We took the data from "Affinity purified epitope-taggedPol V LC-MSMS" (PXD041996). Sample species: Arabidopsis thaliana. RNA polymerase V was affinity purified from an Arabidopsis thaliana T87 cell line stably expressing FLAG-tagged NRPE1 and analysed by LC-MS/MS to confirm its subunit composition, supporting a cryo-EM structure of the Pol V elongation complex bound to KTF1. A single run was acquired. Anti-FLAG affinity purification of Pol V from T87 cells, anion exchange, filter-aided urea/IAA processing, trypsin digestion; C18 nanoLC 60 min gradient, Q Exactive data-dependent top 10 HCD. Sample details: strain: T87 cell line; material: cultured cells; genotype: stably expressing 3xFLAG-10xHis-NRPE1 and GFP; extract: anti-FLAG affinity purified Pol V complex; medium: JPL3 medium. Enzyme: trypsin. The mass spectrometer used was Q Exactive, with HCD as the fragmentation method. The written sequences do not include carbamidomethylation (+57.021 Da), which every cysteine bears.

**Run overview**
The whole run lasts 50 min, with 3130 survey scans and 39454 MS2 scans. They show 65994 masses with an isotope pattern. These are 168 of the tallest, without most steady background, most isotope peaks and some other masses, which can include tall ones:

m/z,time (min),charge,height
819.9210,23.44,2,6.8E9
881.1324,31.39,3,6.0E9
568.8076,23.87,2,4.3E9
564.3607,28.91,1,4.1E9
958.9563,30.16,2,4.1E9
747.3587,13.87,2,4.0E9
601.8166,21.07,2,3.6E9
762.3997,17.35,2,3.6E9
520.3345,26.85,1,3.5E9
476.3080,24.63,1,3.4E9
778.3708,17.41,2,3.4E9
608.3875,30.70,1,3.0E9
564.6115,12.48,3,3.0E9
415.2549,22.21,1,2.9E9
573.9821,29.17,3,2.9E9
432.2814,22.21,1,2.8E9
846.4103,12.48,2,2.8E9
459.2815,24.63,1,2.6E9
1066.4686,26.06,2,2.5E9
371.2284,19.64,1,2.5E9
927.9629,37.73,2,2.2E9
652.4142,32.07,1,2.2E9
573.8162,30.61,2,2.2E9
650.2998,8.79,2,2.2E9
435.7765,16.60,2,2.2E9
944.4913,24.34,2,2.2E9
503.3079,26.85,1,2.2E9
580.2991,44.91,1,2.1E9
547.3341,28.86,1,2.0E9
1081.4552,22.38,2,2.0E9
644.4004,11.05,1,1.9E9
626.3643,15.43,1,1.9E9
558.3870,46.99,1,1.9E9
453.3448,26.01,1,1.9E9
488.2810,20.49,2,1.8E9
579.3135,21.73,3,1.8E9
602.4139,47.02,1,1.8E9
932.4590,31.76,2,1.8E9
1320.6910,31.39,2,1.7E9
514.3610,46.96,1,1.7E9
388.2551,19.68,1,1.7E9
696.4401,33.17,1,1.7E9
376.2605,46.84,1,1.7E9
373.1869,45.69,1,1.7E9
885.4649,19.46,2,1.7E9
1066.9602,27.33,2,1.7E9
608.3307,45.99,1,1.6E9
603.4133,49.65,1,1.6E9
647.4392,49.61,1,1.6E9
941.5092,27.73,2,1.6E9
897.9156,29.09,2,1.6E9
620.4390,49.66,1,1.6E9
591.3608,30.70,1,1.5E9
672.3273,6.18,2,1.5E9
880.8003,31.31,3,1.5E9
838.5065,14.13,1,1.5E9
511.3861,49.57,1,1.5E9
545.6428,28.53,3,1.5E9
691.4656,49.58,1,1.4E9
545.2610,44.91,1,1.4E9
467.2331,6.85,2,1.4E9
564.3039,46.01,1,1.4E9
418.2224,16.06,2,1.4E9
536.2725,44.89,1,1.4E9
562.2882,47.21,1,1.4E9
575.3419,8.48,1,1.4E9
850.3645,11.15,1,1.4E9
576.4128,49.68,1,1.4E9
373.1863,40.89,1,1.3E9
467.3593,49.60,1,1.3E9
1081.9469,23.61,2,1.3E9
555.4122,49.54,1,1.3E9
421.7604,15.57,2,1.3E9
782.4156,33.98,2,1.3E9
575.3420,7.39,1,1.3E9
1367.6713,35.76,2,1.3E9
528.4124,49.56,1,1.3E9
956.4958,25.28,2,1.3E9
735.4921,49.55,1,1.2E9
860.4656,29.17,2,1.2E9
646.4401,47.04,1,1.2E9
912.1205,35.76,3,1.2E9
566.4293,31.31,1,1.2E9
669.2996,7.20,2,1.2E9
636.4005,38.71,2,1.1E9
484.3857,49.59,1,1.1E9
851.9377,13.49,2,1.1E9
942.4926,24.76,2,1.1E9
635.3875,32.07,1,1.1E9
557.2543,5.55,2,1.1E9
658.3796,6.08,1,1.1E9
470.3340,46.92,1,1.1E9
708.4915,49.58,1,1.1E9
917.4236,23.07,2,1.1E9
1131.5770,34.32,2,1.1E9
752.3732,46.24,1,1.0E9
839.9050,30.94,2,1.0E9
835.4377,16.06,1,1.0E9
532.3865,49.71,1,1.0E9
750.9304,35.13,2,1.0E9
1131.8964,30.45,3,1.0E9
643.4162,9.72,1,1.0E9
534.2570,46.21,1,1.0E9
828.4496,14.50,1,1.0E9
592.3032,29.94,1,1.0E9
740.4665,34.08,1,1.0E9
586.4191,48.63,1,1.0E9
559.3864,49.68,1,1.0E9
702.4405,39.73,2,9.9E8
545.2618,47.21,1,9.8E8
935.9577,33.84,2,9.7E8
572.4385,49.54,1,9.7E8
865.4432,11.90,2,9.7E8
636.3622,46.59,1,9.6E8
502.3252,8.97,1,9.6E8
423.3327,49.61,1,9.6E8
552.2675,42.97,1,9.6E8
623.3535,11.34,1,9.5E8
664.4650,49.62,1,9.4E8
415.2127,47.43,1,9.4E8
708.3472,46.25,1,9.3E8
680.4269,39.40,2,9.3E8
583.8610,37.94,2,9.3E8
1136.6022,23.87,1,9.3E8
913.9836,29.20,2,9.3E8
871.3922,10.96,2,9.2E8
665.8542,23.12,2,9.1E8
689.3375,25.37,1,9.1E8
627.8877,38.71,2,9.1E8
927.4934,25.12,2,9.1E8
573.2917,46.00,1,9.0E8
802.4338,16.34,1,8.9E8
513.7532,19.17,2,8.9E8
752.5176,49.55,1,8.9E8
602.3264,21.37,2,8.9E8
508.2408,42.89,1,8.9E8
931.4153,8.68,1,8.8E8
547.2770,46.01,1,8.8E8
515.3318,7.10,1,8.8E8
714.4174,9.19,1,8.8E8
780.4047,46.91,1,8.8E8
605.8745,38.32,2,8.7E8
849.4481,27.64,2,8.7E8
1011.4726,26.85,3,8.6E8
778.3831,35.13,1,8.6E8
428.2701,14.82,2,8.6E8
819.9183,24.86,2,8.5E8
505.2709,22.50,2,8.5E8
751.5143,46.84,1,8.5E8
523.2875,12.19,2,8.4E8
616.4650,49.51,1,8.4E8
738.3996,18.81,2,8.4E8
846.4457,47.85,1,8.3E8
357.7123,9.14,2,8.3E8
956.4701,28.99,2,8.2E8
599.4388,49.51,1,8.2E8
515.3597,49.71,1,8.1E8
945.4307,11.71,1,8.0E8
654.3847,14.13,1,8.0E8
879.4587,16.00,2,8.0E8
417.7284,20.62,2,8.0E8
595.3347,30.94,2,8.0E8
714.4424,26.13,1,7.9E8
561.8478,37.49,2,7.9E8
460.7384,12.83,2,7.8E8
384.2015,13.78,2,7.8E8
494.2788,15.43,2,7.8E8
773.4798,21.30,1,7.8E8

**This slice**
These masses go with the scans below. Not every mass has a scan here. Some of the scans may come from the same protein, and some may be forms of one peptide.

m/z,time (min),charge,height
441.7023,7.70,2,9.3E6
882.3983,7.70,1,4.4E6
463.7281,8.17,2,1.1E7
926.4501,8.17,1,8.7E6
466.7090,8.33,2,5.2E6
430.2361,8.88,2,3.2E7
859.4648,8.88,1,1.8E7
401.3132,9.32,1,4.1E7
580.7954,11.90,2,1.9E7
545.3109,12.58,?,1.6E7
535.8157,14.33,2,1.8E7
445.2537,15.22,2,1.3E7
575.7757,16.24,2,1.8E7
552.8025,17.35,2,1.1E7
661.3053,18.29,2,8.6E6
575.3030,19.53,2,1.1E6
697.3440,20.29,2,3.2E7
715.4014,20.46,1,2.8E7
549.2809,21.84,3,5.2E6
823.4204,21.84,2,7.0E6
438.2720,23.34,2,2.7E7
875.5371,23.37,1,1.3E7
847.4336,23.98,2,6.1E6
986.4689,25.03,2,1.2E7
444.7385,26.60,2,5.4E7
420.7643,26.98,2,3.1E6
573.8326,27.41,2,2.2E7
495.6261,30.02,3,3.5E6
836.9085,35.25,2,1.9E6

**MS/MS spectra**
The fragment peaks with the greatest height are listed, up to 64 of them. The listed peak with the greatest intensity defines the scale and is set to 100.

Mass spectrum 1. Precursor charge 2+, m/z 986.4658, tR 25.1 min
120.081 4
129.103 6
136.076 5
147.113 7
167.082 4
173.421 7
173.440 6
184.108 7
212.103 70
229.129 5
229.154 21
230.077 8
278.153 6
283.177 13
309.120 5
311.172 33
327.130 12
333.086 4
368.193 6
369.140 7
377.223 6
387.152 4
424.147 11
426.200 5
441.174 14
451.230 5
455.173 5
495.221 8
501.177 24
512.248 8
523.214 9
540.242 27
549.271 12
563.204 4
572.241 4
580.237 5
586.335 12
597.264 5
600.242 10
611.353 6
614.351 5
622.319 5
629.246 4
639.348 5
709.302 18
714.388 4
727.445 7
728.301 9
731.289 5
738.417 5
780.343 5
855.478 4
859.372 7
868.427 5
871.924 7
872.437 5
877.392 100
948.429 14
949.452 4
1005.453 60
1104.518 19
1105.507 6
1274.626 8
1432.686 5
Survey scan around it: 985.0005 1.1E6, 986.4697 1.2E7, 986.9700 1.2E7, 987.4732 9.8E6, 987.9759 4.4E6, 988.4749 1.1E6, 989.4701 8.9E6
Labelled peaks:
mz,ion
129.103,y1-H2O
147.113,y1
184.108,int. PN-CO
212.103,int. PN
230.077,b2
278.153,y2
309.120,b3-H2O
311.172,int. PNV
327.130,b3
333.086,int. CGD
368.193,int. PNVG
377.223,y3
424.147,b4-NH3
426.200,int. DPNV
441.174,b4
501.177,int. PACGD
512.248,a5
523.214,b5-NH3
540.242,b5
549.271,y5
580.237,b6-NH3
597.264,b6
600.242,int. PACGDV
709.302,y6
780.343,y7
877.392,y8
948.429,y9
1005.453,y10
1104.518,y11
1274.626,y13
1432.686,y15
Interpretation: NDPNVGTGLVGAPACGDVMK [99%]
Protein: Iron-sulfur cluster assembly protein 1 (ISU1, O49627)

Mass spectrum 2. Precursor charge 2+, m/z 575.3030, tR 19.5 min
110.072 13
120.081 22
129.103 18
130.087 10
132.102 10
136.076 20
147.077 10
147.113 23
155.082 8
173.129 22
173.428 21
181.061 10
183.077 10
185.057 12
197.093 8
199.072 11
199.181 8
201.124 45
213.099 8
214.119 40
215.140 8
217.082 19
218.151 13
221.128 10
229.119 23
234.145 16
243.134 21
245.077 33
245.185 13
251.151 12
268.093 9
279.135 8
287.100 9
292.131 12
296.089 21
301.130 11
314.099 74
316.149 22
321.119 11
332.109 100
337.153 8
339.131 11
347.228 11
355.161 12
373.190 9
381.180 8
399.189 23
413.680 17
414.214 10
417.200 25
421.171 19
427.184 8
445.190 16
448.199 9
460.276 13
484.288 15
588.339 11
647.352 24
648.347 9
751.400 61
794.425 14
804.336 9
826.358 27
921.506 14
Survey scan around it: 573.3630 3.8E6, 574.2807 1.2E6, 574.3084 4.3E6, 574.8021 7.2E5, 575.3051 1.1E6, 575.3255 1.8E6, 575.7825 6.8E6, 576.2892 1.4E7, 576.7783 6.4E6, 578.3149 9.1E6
Labelled peaks:
mz,ion
129.103,y1-H2O
130.087,y1-NH3
136.076,imm. Y
147.113,y1
201.124,y2-NH3
218.151,y2
460.276,y4
588.339,y5
751.400,y6
921.506,y8
Interpretation: NNGIYQEIAK [99%]
Protein: Flotillin-like protein 1 (FLOT1, Q501E6)

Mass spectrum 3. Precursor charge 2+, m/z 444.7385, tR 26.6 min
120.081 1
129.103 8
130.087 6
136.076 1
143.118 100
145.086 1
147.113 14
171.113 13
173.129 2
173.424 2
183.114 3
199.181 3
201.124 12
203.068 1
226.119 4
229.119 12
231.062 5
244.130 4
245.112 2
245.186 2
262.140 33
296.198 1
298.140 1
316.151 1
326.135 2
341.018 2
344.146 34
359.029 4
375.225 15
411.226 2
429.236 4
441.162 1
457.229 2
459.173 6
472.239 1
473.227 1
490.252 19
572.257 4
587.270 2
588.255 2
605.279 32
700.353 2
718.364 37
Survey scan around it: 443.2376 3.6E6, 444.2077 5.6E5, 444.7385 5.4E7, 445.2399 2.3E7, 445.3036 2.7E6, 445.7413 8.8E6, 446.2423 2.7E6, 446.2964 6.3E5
Labelled peaks: no assignments
Interpretation: unknown

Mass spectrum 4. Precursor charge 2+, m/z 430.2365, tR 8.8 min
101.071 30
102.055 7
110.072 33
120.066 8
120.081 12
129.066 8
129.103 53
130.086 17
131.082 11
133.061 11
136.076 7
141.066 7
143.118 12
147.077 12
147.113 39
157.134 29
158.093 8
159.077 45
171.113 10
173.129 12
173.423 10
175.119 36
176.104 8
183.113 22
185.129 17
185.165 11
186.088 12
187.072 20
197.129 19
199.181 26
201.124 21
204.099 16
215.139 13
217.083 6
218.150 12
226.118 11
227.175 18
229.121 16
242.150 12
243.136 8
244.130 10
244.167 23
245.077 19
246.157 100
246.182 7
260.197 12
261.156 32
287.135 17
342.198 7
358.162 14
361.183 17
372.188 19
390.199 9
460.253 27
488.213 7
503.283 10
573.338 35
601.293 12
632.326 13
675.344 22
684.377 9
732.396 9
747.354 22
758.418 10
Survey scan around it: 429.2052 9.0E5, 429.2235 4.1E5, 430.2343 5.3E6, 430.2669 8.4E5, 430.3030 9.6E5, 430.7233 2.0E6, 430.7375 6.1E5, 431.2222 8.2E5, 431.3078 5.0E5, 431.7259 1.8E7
Labelled peaks:
mz,ion
101.071,imm. Q
131.082,a2
141.066,b2-H2O
158.093,y1-NH3
159.077,b2
175.119,y1
246.157,y2
287.135,b3
342.198,y6-H2O^2
361.183,y3
460.253,y4
573.338,y5
758.418,y7
Interpretation: TGQIVDAR [99%]
Protein: Iron-sulfur cluster assembly protein 1 (ISU1, O49627)

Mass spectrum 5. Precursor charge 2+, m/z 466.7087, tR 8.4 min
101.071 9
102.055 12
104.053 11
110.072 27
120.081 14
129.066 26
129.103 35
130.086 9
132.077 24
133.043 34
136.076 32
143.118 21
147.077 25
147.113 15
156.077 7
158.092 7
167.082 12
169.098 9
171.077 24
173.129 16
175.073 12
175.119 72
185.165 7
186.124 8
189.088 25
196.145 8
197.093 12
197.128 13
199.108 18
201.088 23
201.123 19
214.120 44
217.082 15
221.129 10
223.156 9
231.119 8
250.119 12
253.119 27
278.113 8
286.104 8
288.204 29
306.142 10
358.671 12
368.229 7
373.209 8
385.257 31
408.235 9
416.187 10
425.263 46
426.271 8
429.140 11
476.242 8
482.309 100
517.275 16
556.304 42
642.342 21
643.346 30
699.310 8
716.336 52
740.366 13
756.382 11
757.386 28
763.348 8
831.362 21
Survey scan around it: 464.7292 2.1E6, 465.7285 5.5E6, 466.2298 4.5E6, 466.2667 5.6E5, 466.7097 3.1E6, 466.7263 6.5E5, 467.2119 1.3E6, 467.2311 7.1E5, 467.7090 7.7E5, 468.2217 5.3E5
Labelled peaks:
mz,ion
104.053,imm. M
110.072,imm. H
133.043,imm. C(cam)
158.092,y1-NH3
175.119,y1
189.088,a2
217.082,b2
288.204,y2
358.671,y5^2
408.235,y3-NH3
416.187,y6^2
425.263,y3
429.140,int. CMH
556.304,y4
699.310,y5-NH3
716.336,y5
831.362,y6
Interpretation: TDCMHIR [99%]
Protein: Mutator-like transposase (A0MEP6)

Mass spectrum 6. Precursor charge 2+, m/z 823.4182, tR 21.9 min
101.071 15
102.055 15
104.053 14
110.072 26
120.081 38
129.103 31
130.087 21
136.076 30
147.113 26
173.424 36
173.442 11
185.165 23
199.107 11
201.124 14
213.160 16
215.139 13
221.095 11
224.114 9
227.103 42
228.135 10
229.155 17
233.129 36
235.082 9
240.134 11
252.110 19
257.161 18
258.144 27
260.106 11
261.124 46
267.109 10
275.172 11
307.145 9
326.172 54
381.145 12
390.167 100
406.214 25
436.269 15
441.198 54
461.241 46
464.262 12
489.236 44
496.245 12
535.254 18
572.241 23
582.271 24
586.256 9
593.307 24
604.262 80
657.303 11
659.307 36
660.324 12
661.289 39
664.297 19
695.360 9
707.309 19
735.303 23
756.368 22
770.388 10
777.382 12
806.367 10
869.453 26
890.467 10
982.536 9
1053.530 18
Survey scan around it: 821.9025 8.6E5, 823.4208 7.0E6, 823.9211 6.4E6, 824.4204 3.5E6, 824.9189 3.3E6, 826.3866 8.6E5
Labelled peaks:
mz,ion
101.071,imm. Q
102.055,imm. E
104.053,imm. M
110.072,imm. H
129.103,y1-H2O
130.087,y1-NH3
136.076,imm. Y
147.113,y1
185.165,a2
213.160,b2
257.161,y2-H2O
258.144,y2-NH3
275.172,y2
406.214,y3
436.269,a4
464.262,b4
535.254,y4
593.307,b5
660.324,y10^2
664.297,y5
756.368,b6
777.382,y6
869.453,b7
890.467,y7
982.536,b8
1053.530,y8
Interpretation: VLNHEYLIEEMQK [99%]
Protein: Mutator-like transposase (A0MEP6)

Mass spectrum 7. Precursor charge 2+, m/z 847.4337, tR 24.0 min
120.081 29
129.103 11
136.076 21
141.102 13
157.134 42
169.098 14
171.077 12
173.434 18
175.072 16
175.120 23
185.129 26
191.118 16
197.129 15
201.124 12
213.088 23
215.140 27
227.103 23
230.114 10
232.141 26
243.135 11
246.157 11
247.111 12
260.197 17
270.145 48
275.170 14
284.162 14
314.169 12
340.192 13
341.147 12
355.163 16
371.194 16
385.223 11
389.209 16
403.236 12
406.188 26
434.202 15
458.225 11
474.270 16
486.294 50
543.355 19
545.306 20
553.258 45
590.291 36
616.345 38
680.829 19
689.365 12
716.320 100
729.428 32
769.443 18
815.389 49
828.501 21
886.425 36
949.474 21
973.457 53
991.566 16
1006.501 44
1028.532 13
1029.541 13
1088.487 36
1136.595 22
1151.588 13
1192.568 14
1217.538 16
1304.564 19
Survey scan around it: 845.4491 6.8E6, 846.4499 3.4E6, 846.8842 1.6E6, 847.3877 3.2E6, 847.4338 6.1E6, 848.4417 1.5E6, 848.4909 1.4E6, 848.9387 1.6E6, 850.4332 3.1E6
Labelled peaks:
mz,ion
129.103,y1-H2O
136.076,imm. Y
157.134,a2
185.129,b2
275.170,y3
314.169,b3
385.223,y4-H2O
403.236,y4
474.270,y5
545.306,y6
616.345,y7
729.428,y8
828.501,y9
991.566,y10
1151.588,y11
Interpretation: AIETQCYVIAAAQAGK [99%]
Protein: Deaminated glutathione amidase, chloroplastic/cytosolic (NLP2, Q94JV5)

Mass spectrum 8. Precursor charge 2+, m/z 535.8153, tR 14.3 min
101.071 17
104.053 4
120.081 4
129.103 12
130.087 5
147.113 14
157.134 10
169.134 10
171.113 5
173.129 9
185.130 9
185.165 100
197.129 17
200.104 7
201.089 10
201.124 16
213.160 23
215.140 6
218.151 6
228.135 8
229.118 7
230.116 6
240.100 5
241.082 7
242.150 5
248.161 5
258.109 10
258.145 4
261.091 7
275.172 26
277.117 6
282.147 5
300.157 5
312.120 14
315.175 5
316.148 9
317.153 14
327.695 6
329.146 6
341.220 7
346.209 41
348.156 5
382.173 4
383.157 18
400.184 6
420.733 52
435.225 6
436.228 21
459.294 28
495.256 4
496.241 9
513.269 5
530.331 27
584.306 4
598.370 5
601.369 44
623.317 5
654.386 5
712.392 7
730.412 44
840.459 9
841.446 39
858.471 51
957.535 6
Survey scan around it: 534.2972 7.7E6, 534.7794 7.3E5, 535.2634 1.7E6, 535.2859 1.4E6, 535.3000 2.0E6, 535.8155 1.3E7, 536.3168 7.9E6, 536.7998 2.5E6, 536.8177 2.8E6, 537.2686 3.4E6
Labelled peaks:
mz,ion
101.071,imm. Q
129.103,y1-H2O
130.087,y1-NH3
147.113,y1
157.134,int. AL-CO
185.130,int. AL
185.165,a2
200.104,int. AGA
201.089,int. EA
201.124,y2-NH3
213.160,b2
218.151,y2
228.135,int. VQ
230.116,int. QE-CO
240.100,int. QE-H2O
242.150,int. LAG
258.109,int. QE
258.145,y3-NH3
275.172,y3
329.146,int. QEA
341.220,b3
346.209,y4
400.184,int. QEAA
420.733,y9-H2O^2
459.294,y5
530.331,y6
601.369,y7
730.412,y8
840.459,y9-H2O
841.446,y9-NH3
858.471,y9
957.535,y10
Interpretation: LVQEAALAGAK [99%]
Protein: Deaminated glutathione amidase, chloroplastic/cytosolic (NLP2, Q94JV5)

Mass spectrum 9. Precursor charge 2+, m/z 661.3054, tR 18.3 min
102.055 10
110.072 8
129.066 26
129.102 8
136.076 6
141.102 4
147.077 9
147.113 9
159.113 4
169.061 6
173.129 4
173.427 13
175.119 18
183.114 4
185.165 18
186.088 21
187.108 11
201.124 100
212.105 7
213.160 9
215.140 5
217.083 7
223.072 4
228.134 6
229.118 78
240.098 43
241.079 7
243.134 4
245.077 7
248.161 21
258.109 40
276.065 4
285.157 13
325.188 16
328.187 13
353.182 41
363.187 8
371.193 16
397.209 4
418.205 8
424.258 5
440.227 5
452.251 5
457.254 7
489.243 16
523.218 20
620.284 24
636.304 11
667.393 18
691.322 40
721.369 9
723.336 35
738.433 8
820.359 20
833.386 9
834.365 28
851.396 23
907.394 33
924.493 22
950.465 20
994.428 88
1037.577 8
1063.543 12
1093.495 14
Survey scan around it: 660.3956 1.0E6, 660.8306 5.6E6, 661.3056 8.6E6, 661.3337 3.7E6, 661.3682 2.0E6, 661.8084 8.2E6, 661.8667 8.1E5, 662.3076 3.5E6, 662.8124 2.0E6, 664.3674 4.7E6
Labelled peaks:
mz,ion
102.055,imm. E
159.113,int. VS-CO
175.119,y1
185.165,int. LV-CO
186.088,int. AN
187.108,int. VS
201.124,a2
213.160,int. LV
217.083,int. SE
229.118,b2
328.187,b3
397.209,b4-H2O
418.205,y3
489.243,y4
620.284,y5
691.322,y6
820.359,y7
907.394,y8
994.428,y9
1093.495,y10
Interpretation: DLVSSEAMANER [99%]
Protein: Elongation factor Ts, mitochondrial (EFTS, Q5XF75)

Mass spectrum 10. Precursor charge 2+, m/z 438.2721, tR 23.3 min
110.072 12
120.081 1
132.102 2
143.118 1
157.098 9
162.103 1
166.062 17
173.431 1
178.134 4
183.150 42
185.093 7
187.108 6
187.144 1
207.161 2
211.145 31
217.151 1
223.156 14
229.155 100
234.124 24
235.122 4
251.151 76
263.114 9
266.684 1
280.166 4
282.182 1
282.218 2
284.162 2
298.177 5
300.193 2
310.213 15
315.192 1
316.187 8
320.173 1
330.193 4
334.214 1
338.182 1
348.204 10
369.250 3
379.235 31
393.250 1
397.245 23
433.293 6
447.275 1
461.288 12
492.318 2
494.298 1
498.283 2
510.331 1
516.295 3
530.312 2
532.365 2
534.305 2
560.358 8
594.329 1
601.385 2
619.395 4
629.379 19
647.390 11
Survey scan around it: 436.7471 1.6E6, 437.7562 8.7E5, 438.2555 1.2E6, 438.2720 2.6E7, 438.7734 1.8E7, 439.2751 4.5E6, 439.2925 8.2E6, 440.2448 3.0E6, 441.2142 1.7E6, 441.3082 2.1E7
Labelled peaks:
mz,ion
110.072,imm. H
132.102,y1
157.098,int. SP-CO
185.093,int. SP
187.108,int. VS
211.145,y2-H2O
223.156,a2
229.155,y2
251.151,b2
282.182,int. IVS-H2O
284.162,int. VSP
298.177,y3-H2O
300.193,int. IVS
310.213,int. PIV
315.192,b6-H2O^2
316.187,y3
330.193,b3-H2O
348.204,b3
397.245,y4-H2O
433.293,a4
447.275,int. HPIV
461.288,b4
494.298,int. PIVSP
510.331,y5-H2O
532.365,a5
560.358,b5
619.395,a6
629.379,b6-H2O
647.390,b6
Interpretation: LHPIVSPI [99%]
Protein: Ferritin-1, chloroplastic (FER1, Q39101)

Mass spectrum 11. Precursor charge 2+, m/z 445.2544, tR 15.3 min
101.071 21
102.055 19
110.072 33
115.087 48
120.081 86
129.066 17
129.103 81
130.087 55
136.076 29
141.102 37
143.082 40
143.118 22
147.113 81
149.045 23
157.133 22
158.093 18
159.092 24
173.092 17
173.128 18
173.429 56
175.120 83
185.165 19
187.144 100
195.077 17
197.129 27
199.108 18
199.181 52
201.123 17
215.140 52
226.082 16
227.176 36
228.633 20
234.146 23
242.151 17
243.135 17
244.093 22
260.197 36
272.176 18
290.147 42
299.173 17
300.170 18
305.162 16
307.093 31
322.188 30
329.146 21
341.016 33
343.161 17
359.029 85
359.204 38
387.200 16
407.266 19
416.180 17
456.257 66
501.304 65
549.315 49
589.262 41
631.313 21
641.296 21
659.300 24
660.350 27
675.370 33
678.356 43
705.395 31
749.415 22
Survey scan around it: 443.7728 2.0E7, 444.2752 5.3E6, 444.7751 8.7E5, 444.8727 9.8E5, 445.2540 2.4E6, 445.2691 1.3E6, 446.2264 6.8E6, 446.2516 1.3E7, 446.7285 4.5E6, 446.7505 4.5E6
Labelled peaks:
mz,ion
129.103,y1-H2O
130.087,y1-NH3
147.113,y1
187.144,a2
197.129,b2-H2O
215.140,b2
234.146,y2
675.370,y6
Interpretation: TLVDNLSK [90%]
Protein: Elongation factor Ts, mitochondrial (EFTS, Q5XF75)

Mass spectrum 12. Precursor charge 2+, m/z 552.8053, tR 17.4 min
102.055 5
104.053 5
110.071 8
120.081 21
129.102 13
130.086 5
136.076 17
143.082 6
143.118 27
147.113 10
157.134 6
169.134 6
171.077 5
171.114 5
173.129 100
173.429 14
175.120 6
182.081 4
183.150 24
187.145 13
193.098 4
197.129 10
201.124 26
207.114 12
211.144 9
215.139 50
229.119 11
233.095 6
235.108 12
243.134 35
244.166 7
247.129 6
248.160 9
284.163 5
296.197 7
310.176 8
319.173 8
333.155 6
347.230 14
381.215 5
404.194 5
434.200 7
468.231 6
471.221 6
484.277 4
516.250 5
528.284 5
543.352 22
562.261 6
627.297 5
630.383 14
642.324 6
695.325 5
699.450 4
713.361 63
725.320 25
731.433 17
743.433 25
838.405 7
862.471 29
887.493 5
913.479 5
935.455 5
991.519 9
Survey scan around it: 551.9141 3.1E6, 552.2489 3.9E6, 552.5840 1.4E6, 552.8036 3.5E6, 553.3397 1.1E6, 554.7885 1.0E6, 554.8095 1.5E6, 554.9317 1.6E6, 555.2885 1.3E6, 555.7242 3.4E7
Labelled peaks:
mz,ion
102.055,imm. E
104.053,imm. M
129.102,y1-H2O
130.086,y1-NH3
147.113,y1
215.139,a2
243.134,b2
248.160,y2
284.163,int. SPV
296.197,int. PVV
347.230,y3
543.352,y5
562.261,b5
630.383,y6
731.433,y7
862.471,y8
991.519,y9
Interpretation: IEMTSPVVTK [99%]
Protein: SOUL heme-binding family protein (SOUL-1, F4IRX7)

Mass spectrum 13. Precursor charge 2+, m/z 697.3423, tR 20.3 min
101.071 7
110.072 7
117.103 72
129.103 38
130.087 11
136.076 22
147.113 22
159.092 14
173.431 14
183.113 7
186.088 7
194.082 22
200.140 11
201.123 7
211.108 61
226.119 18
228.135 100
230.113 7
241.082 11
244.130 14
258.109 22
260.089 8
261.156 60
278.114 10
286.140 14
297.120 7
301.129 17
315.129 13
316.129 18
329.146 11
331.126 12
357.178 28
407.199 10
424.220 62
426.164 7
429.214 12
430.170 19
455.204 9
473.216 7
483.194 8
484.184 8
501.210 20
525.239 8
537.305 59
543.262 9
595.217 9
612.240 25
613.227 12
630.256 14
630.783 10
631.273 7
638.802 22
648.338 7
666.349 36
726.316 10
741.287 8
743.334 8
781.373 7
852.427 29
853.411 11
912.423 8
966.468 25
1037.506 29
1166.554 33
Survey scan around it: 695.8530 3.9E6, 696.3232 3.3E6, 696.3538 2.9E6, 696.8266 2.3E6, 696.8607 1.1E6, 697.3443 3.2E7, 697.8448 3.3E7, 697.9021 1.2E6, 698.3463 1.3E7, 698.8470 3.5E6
Labelled peaks:
mz,ion
101.071,imm. Q
129.103,y1-H2O
130.087,y1-NH3
136.076,imm. Y
147.113,y1
159.092,imm. W
186.088,int. AN
200.140,a2
211.108,b2-NH3
228.135,b2
230.113,int. QE-CO
244.130,y2-NH3
258.109,int. QE
261.156,y2
278.114,int. YN
297.120,int. EAN-H2O
301.129,int. NW
315.129,int. EAN
316.129,int. WE
329.146,int. QEA
357.178,b3
424.220,y3
429.214,int. WEL
430.170,int. NWE
501.210,int. EANW
537.305,y4
638.802,y10-H2O^2
648.338,y5-H2O
666.349,y5
852.427,y6
966.468,y7
1037.506,y8
1166.554,y9
Interpretation: VQEANWELYNK [99%]
Protein: Flotillin-like protein 1 (FLOT1, Q501E6) (or a close relative)

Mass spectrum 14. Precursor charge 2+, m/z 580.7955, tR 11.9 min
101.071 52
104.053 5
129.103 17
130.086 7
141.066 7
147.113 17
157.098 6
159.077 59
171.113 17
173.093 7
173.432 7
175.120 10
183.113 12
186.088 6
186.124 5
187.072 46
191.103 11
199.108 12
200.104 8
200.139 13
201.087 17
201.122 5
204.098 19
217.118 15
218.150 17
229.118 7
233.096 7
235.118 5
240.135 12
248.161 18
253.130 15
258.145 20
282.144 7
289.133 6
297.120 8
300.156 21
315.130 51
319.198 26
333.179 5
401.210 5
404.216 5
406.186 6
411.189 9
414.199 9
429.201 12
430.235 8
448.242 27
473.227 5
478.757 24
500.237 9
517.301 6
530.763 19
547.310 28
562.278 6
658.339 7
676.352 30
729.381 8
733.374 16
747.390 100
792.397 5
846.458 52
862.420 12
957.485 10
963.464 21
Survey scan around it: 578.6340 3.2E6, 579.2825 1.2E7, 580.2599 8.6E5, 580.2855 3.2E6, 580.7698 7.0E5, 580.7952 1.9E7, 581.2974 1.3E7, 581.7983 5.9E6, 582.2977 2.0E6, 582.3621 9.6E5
Labelled peaks:
mz,ion
101.071,imm. Q
129.103,y1-H2O
130.086,y1-NH3
147.113,y1
159.077,a2
171.113,int. VA
173.093,int. AT
187.072,b2
200.104,int. AQ
201.087,int. AE
201.122,int. EV-CO
229.118,int. EV
248.161,y2
297.120,b3-H2O
315.130,b3
319.198,y3
414.199,b4
430.235,y4-H2O
448.242,y4
478.757,y9-H2O^2
547.310,y5
658.339,y6-H2O
676.352,y6
729.381,y7-H2O
747.390,y7
846.458,y8
957.485,y9-NH3
Interpretation: DAQVAEVEATK [99%]
Protein: Flotillin-like protein 1 (FLOT1, Q501E6)
Likely interfering peptide: TPTESELADAK (2+), giving b2 199.108, y2 218.150, b3 300.156, y3 333.179, y4 404.216, b4 429.201, y5 517.301, y7 733.374, y8 862.420, y9 963.464

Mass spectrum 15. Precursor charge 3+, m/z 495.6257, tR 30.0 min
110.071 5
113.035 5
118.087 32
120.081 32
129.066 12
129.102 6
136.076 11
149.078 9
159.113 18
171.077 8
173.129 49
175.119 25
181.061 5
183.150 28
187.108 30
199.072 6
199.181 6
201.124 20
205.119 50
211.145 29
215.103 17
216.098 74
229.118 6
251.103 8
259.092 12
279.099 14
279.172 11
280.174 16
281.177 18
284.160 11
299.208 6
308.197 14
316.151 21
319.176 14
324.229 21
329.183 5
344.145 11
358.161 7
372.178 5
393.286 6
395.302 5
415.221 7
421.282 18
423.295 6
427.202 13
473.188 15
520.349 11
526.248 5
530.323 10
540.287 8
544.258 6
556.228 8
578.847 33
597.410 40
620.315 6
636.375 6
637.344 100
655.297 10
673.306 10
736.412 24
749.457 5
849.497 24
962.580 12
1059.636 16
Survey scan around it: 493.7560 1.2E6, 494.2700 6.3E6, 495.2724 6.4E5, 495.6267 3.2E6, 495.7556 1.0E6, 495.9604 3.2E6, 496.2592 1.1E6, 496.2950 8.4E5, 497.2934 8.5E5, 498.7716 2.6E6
Labelled peaks:
mz,ion
110.071,imm. H
175.119,y1
199.072,b2-NH3
216.098,b2
308.197,int. LPP
319.176,y5^2
324.229,int. PLL
329.183,b3
421.282,int. LPPL
423.295,int. PLLV
427.202,y3
520.349,int. PPLLV
530.323,y9^2
540.287,y4
578.847,y10^2
620.315,y5-NH3
636.375,b6
637.344,y5
736.412,y6
749.457,b7
849.497,y7
962.580,y8
1059.636,y9
Interpretation: TNLPPLLVPLHDR [99%]
Protein: RNA cytidine acetyltransferase 2 (At3g57940, Q9M2Q4)

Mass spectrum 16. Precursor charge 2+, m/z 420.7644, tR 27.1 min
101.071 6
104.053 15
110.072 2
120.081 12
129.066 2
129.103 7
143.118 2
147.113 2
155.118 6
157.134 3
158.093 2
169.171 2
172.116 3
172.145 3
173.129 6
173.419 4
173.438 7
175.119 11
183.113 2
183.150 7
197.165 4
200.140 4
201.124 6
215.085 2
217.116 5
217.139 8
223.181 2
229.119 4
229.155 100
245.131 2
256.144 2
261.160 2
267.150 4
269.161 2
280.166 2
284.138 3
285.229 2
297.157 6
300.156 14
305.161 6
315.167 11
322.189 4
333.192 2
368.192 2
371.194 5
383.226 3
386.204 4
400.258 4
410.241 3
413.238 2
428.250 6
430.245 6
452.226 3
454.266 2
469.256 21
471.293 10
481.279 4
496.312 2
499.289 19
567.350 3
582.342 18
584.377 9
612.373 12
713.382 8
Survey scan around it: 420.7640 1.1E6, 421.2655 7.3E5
Labelled peaks:
mz,ion
172.145,a2
183.113,b2-NH3
200.140,b2
229.155,y2
297.157,b3-H2O
300.156,int. ADL
315.167,b3
371.194,int. ADLA
400.258,a4
410.241,b4-H2O
413.238,int. DLAI
428.250,b4
471.293,a5
481.279,b5-H2O
499.289,b5
584.377,a6
612.373,b6
Interpretation: KADLAIPI [95%]
Protein: Ferritin-1, chloroplastic (FER1, Q39101)

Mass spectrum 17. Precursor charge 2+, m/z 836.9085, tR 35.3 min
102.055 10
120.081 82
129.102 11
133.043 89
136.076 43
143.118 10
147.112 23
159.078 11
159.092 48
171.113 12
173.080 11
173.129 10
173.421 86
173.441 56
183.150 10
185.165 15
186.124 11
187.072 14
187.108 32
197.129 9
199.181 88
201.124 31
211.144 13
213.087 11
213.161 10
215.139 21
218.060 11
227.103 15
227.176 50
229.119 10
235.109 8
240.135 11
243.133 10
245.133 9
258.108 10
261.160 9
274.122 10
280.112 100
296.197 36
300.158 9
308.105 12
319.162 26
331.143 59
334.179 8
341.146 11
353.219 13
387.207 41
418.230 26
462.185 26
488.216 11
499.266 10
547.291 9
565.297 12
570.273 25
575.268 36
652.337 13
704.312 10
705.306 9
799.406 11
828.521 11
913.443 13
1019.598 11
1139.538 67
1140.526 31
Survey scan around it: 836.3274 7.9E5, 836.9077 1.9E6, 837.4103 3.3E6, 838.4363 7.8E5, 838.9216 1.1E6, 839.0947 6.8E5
Labelled peaks:
mz,ion
102.055,imm. E
120.081,imm. F
129.102,y1-H2O
133.043,imm. C(cam)
147.112,y1
199.181,a2
227.176,b2
319.162,y3
334.179,int. SFV
341.146,int. PEN
387.207,b3
418.230,y4
488.216,int. FPEN
547.291,y5-H2O
565.297,y5
570.273,y10^2
652.337,y6
799.406,y7
913.443,y8
1139.538,y10
Interpretation: LICFPENFSFVGDK [99%]
Protein: Deaminated glutathione amidase, chloroplastic/cytosolic (NLP2, Q94JV5)

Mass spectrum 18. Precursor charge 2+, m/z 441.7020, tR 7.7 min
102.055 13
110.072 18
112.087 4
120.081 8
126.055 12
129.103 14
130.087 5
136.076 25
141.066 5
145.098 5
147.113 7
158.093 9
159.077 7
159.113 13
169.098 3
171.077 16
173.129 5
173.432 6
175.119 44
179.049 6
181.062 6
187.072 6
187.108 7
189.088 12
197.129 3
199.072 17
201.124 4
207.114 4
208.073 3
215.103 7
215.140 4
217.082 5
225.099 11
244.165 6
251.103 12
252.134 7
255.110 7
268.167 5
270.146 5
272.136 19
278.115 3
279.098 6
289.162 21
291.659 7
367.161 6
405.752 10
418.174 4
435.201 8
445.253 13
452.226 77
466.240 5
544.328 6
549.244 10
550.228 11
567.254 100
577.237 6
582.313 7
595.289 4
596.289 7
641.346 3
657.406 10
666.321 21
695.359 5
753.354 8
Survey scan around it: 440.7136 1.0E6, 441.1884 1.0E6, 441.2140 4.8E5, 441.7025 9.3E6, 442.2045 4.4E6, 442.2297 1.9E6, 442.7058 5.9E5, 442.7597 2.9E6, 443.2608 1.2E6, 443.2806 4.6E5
Labelled peaks:
mz,ion
102.055,a1
112.087,imm. R-NH3
136.076,imm. Y
158.093,y1-NH3
159.113,int. SV-CO
169.098,int. SV-H2O
175.119,y1
187.108,int. SV
189.088,a2
199.072,b2-H2O
215.103,int. VD
217.082,b2
251.103,int. DY-CO
272.136,y2-NH3
278.115,int. YN
279.098,int. DY
289.162,y2
435.201,y3-NH3
452.226,y3
549.244,y4-H2O
550.228,y4-NH3
567.254,y4
666.321,y5
753.354,y6
Interpretation: ESVDYNR [99%]
Protein: Mutator-like transposase (A0MEP6)

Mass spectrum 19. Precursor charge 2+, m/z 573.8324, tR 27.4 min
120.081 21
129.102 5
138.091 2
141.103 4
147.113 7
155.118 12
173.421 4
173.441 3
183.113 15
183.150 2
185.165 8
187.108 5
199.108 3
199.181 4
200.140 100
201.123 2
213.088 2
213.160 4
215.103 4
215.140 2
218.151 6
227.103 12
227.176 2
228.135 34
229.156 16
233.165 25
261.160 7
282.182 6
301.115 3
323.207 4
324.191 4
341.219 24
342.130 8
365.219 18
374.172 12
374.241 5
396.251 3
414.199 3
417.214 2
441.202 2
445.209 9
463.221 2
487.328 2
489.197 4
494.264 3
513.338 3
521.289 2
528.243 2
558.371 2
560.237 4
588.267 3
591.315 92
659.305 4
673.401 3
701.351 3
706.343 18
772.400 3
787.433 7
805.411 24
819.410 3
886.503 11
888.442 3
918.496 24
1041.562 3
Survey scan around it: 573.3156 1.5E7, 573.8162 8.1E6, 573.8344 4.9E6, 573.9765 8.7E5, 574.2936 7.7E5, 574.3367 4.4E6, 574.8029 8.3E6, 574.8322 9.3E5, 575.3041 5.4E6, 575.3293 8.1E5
Labelled peaks:
mz,ion
120.081,imm. F
129.102,y1-H2O
147.113,y1
233.165,a2
261.160,b2
374.241,y3
487.328,y4
787.433,y7
886.503,y8
Interpretation: FIVNDAINIK [90%]
Protein: Elongation factor Ts, mitochondrial (EFTS, Q5XF75)

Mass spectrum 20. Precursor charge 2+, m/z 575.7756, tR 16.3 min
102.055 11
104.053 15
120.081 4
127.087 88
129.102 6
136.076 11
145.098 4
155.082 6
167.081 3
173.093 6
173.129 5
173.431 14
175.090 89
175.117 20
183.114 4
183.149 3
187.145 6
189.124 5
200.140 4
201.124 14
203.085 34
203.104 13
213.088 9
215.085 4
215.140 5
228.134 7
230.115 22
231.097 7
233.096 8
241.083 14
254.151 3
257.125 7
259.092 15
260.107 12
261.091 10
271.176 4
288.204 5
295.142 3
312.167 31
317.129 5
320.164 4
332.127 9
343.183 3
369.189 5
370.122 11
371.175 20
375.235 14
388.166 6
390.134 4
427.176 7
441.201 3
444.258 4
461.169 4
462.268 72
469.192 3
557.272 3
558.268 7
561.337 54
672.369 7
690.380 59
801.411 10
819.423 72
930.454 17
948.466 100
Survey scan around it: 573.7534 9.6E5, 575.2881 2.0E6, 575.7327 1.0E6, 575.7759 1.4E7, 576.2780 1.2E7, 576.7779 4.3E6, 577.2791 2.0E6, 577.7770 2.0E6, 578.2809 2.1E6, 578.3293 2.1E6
Labelled peaks:
mz,ion
102.055,imm. E
104.053,imm. M
173.129,int. SL-CO
175.090,a2
175.117,y1
183.114,int. SL-H2O
201.124,int. SL
203.085,b2
231.097,int. EE-CO
233.096,int. ME-CO
241.083,int. EE-H2O
259.092,int. EE
261.091,int. ME
271.176,y2-NH3
288.204,y2
332.127,b3
375.235,y3
390.134,int. MEE
444.258,y4-H2O
461.169,b4
462.268,y4
561.337,y5
672.369,y6-H2O
690.380,y6
801.411,y7-H2O
819.423,y7
930.454,y8-H2O
948.466,y8
Interpretation: AMEEEVSSLR [99%]
Protein: Mutator-like transposase (A0MEP6)

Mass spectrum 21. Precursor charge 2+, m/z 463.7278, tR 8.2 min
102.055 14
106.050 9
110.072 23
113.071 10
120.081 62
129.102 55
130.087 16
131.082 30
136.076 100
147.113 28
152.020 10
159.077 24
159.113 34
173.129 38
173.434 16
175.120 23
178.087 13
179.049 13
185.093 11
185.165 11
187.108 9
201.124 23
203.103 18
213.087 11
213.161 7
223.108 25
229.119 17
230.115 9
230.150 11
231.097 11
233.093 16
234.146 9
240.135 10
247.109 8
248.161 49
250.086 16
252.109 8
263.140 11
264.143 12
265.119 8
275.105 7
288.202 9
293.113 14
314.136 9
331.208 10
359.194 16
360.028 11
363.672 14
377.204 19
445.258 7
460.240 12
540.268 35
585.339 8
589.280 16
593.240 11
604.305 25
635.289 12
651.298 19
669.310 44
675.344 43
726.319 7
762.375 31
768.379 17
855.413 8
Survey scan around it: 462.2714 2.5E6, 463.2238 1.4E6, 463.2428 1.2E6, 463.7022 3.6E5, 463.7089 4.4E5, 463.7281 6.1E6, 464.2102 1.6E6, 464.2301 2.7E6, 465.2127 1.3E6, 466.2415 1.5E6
Labelled peaks:
mz,ion
102.055,imm. E
129.102,y1-H2O
130.087,y1-NH3
131.082,a2
136.076,imm. Y
147.113,y1
159.077,b2
230.150,a3
240.135,b3-H2O
248.161,y2
359.194,y3-H2O
377.204,y3
540.268,y4
651.298,y5-H2O
669.310,y5
768.379,y6
855.413,y7
Interpretation: ASVEYETK [99%]
Protein: Flotillin-like protein 1 (FLOT1, Q501E6) (or a close relative)

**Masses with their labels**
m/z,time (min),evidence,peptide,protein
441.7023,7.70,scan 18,ESVDYNR,Mutator-like transposase (A0MEP6)
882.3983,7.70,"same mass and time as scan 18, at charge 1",ESVDYNR,Mutator-like transposase (A0MEP6)
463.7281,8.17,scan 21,ASVEYETK,FLOT1 (or a close relative)
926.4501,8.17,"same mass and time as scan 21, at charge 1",ASVEYETK,FLOT1 (or a close relative)
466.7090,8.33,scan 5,TDCMHIR,Mutator-like transposase (A0MEP6)
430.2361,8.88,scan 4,TGQIVDAR,ISU1
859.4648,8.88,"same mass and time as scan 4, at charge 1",TGQIVDAR,ISU1
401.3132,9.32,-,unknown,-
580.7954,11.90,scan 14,DAQVAEVEATK,FLOT1
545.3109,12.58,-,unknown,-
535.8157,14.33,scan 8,LVQEAALAGAK,NLP2
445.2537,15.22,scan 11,TLVDNLSK,EFTS
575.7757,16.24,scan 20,AMEEEVSSLR,Mutator-like transposase (A0MEP6)
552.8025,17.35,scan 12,IEMTSPVVTK,SOUL-1
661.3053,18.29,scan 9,DLVSSEAMANER,EFTS
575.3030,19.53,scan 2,NNGIYQEIAK,FLOT1
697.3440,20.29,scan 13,VQEANWELYNK,FLOT1 (or a close relative)
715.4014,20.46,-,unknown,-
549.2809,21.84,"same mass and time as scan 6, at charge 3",VLNHEYLIEEMQK,Mutator-like transposase (A0MEP6)
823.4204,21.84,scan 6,VLNHEYLIEEMQK,Mutator-like transposase (A0MEP6)
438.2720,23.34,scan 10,LHPIVSPI,FER1
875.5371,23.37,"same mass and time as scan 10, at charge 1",LHPIVSPI,FER1
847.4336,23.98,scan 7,AIETQCYVIAAAQAGK,NLP2
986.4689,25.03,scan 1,NDPNVGTGLVGAPACGDVMK,ISU1
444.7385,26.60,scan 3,unknown,-
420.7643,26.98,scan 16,KADLAIPI,FER1
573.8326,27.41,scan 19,FIVNDAINIK,EFTS
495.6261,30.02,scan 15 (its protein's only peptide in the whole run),TNLPPLLVPLHDR,At3g57940 (rests on one peptide)
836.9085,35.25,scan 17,LICFPENFSFVGDK,NLP2

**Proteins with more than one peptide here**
- Scans 1 and 4: 2 peptides of Iron-sulfur cluster assembly protein 1 (ISU1, O49627). These scans cover residues 49-68 and 77-84 of its 167 residues.
- Scans 2, 13, 14 and 21: 4 peptides of Flotillin-like protein 1 (FLOT1, Q501E6). These scans cover residues 259-269, 302-320 and 388-397 of its 470 residues. 2 of the peptides could also come from a close relative.
- Scans 5, 6, 18 and 20: 4 peptides of Mutator-like transposase (A0MEP6). These scans cover residues 64-70, 76-92 and 95-107 of its 133 residues.
- Scans 7, 8 and 17: 3 peptides of Deaminated glutathione amidase, chloroplastic/cytosolic (NLP2, Q94JV5). These scans cover residues 60-84 and 232-247 of its 307 residues.
- Scans 9, 11 and 19: 3 peptides of Elongation factor Ts, mitochondrial (EFTS, Q5XF75). These scans cover residues 294-305 and 344-361 of its 395 residues.
- Scans 10 and 16: 2 peptides of Ferritin-1, chloroplastic (FER1, Q39101). These scans cover residues 72-79 and 160-167 of its 255 residues.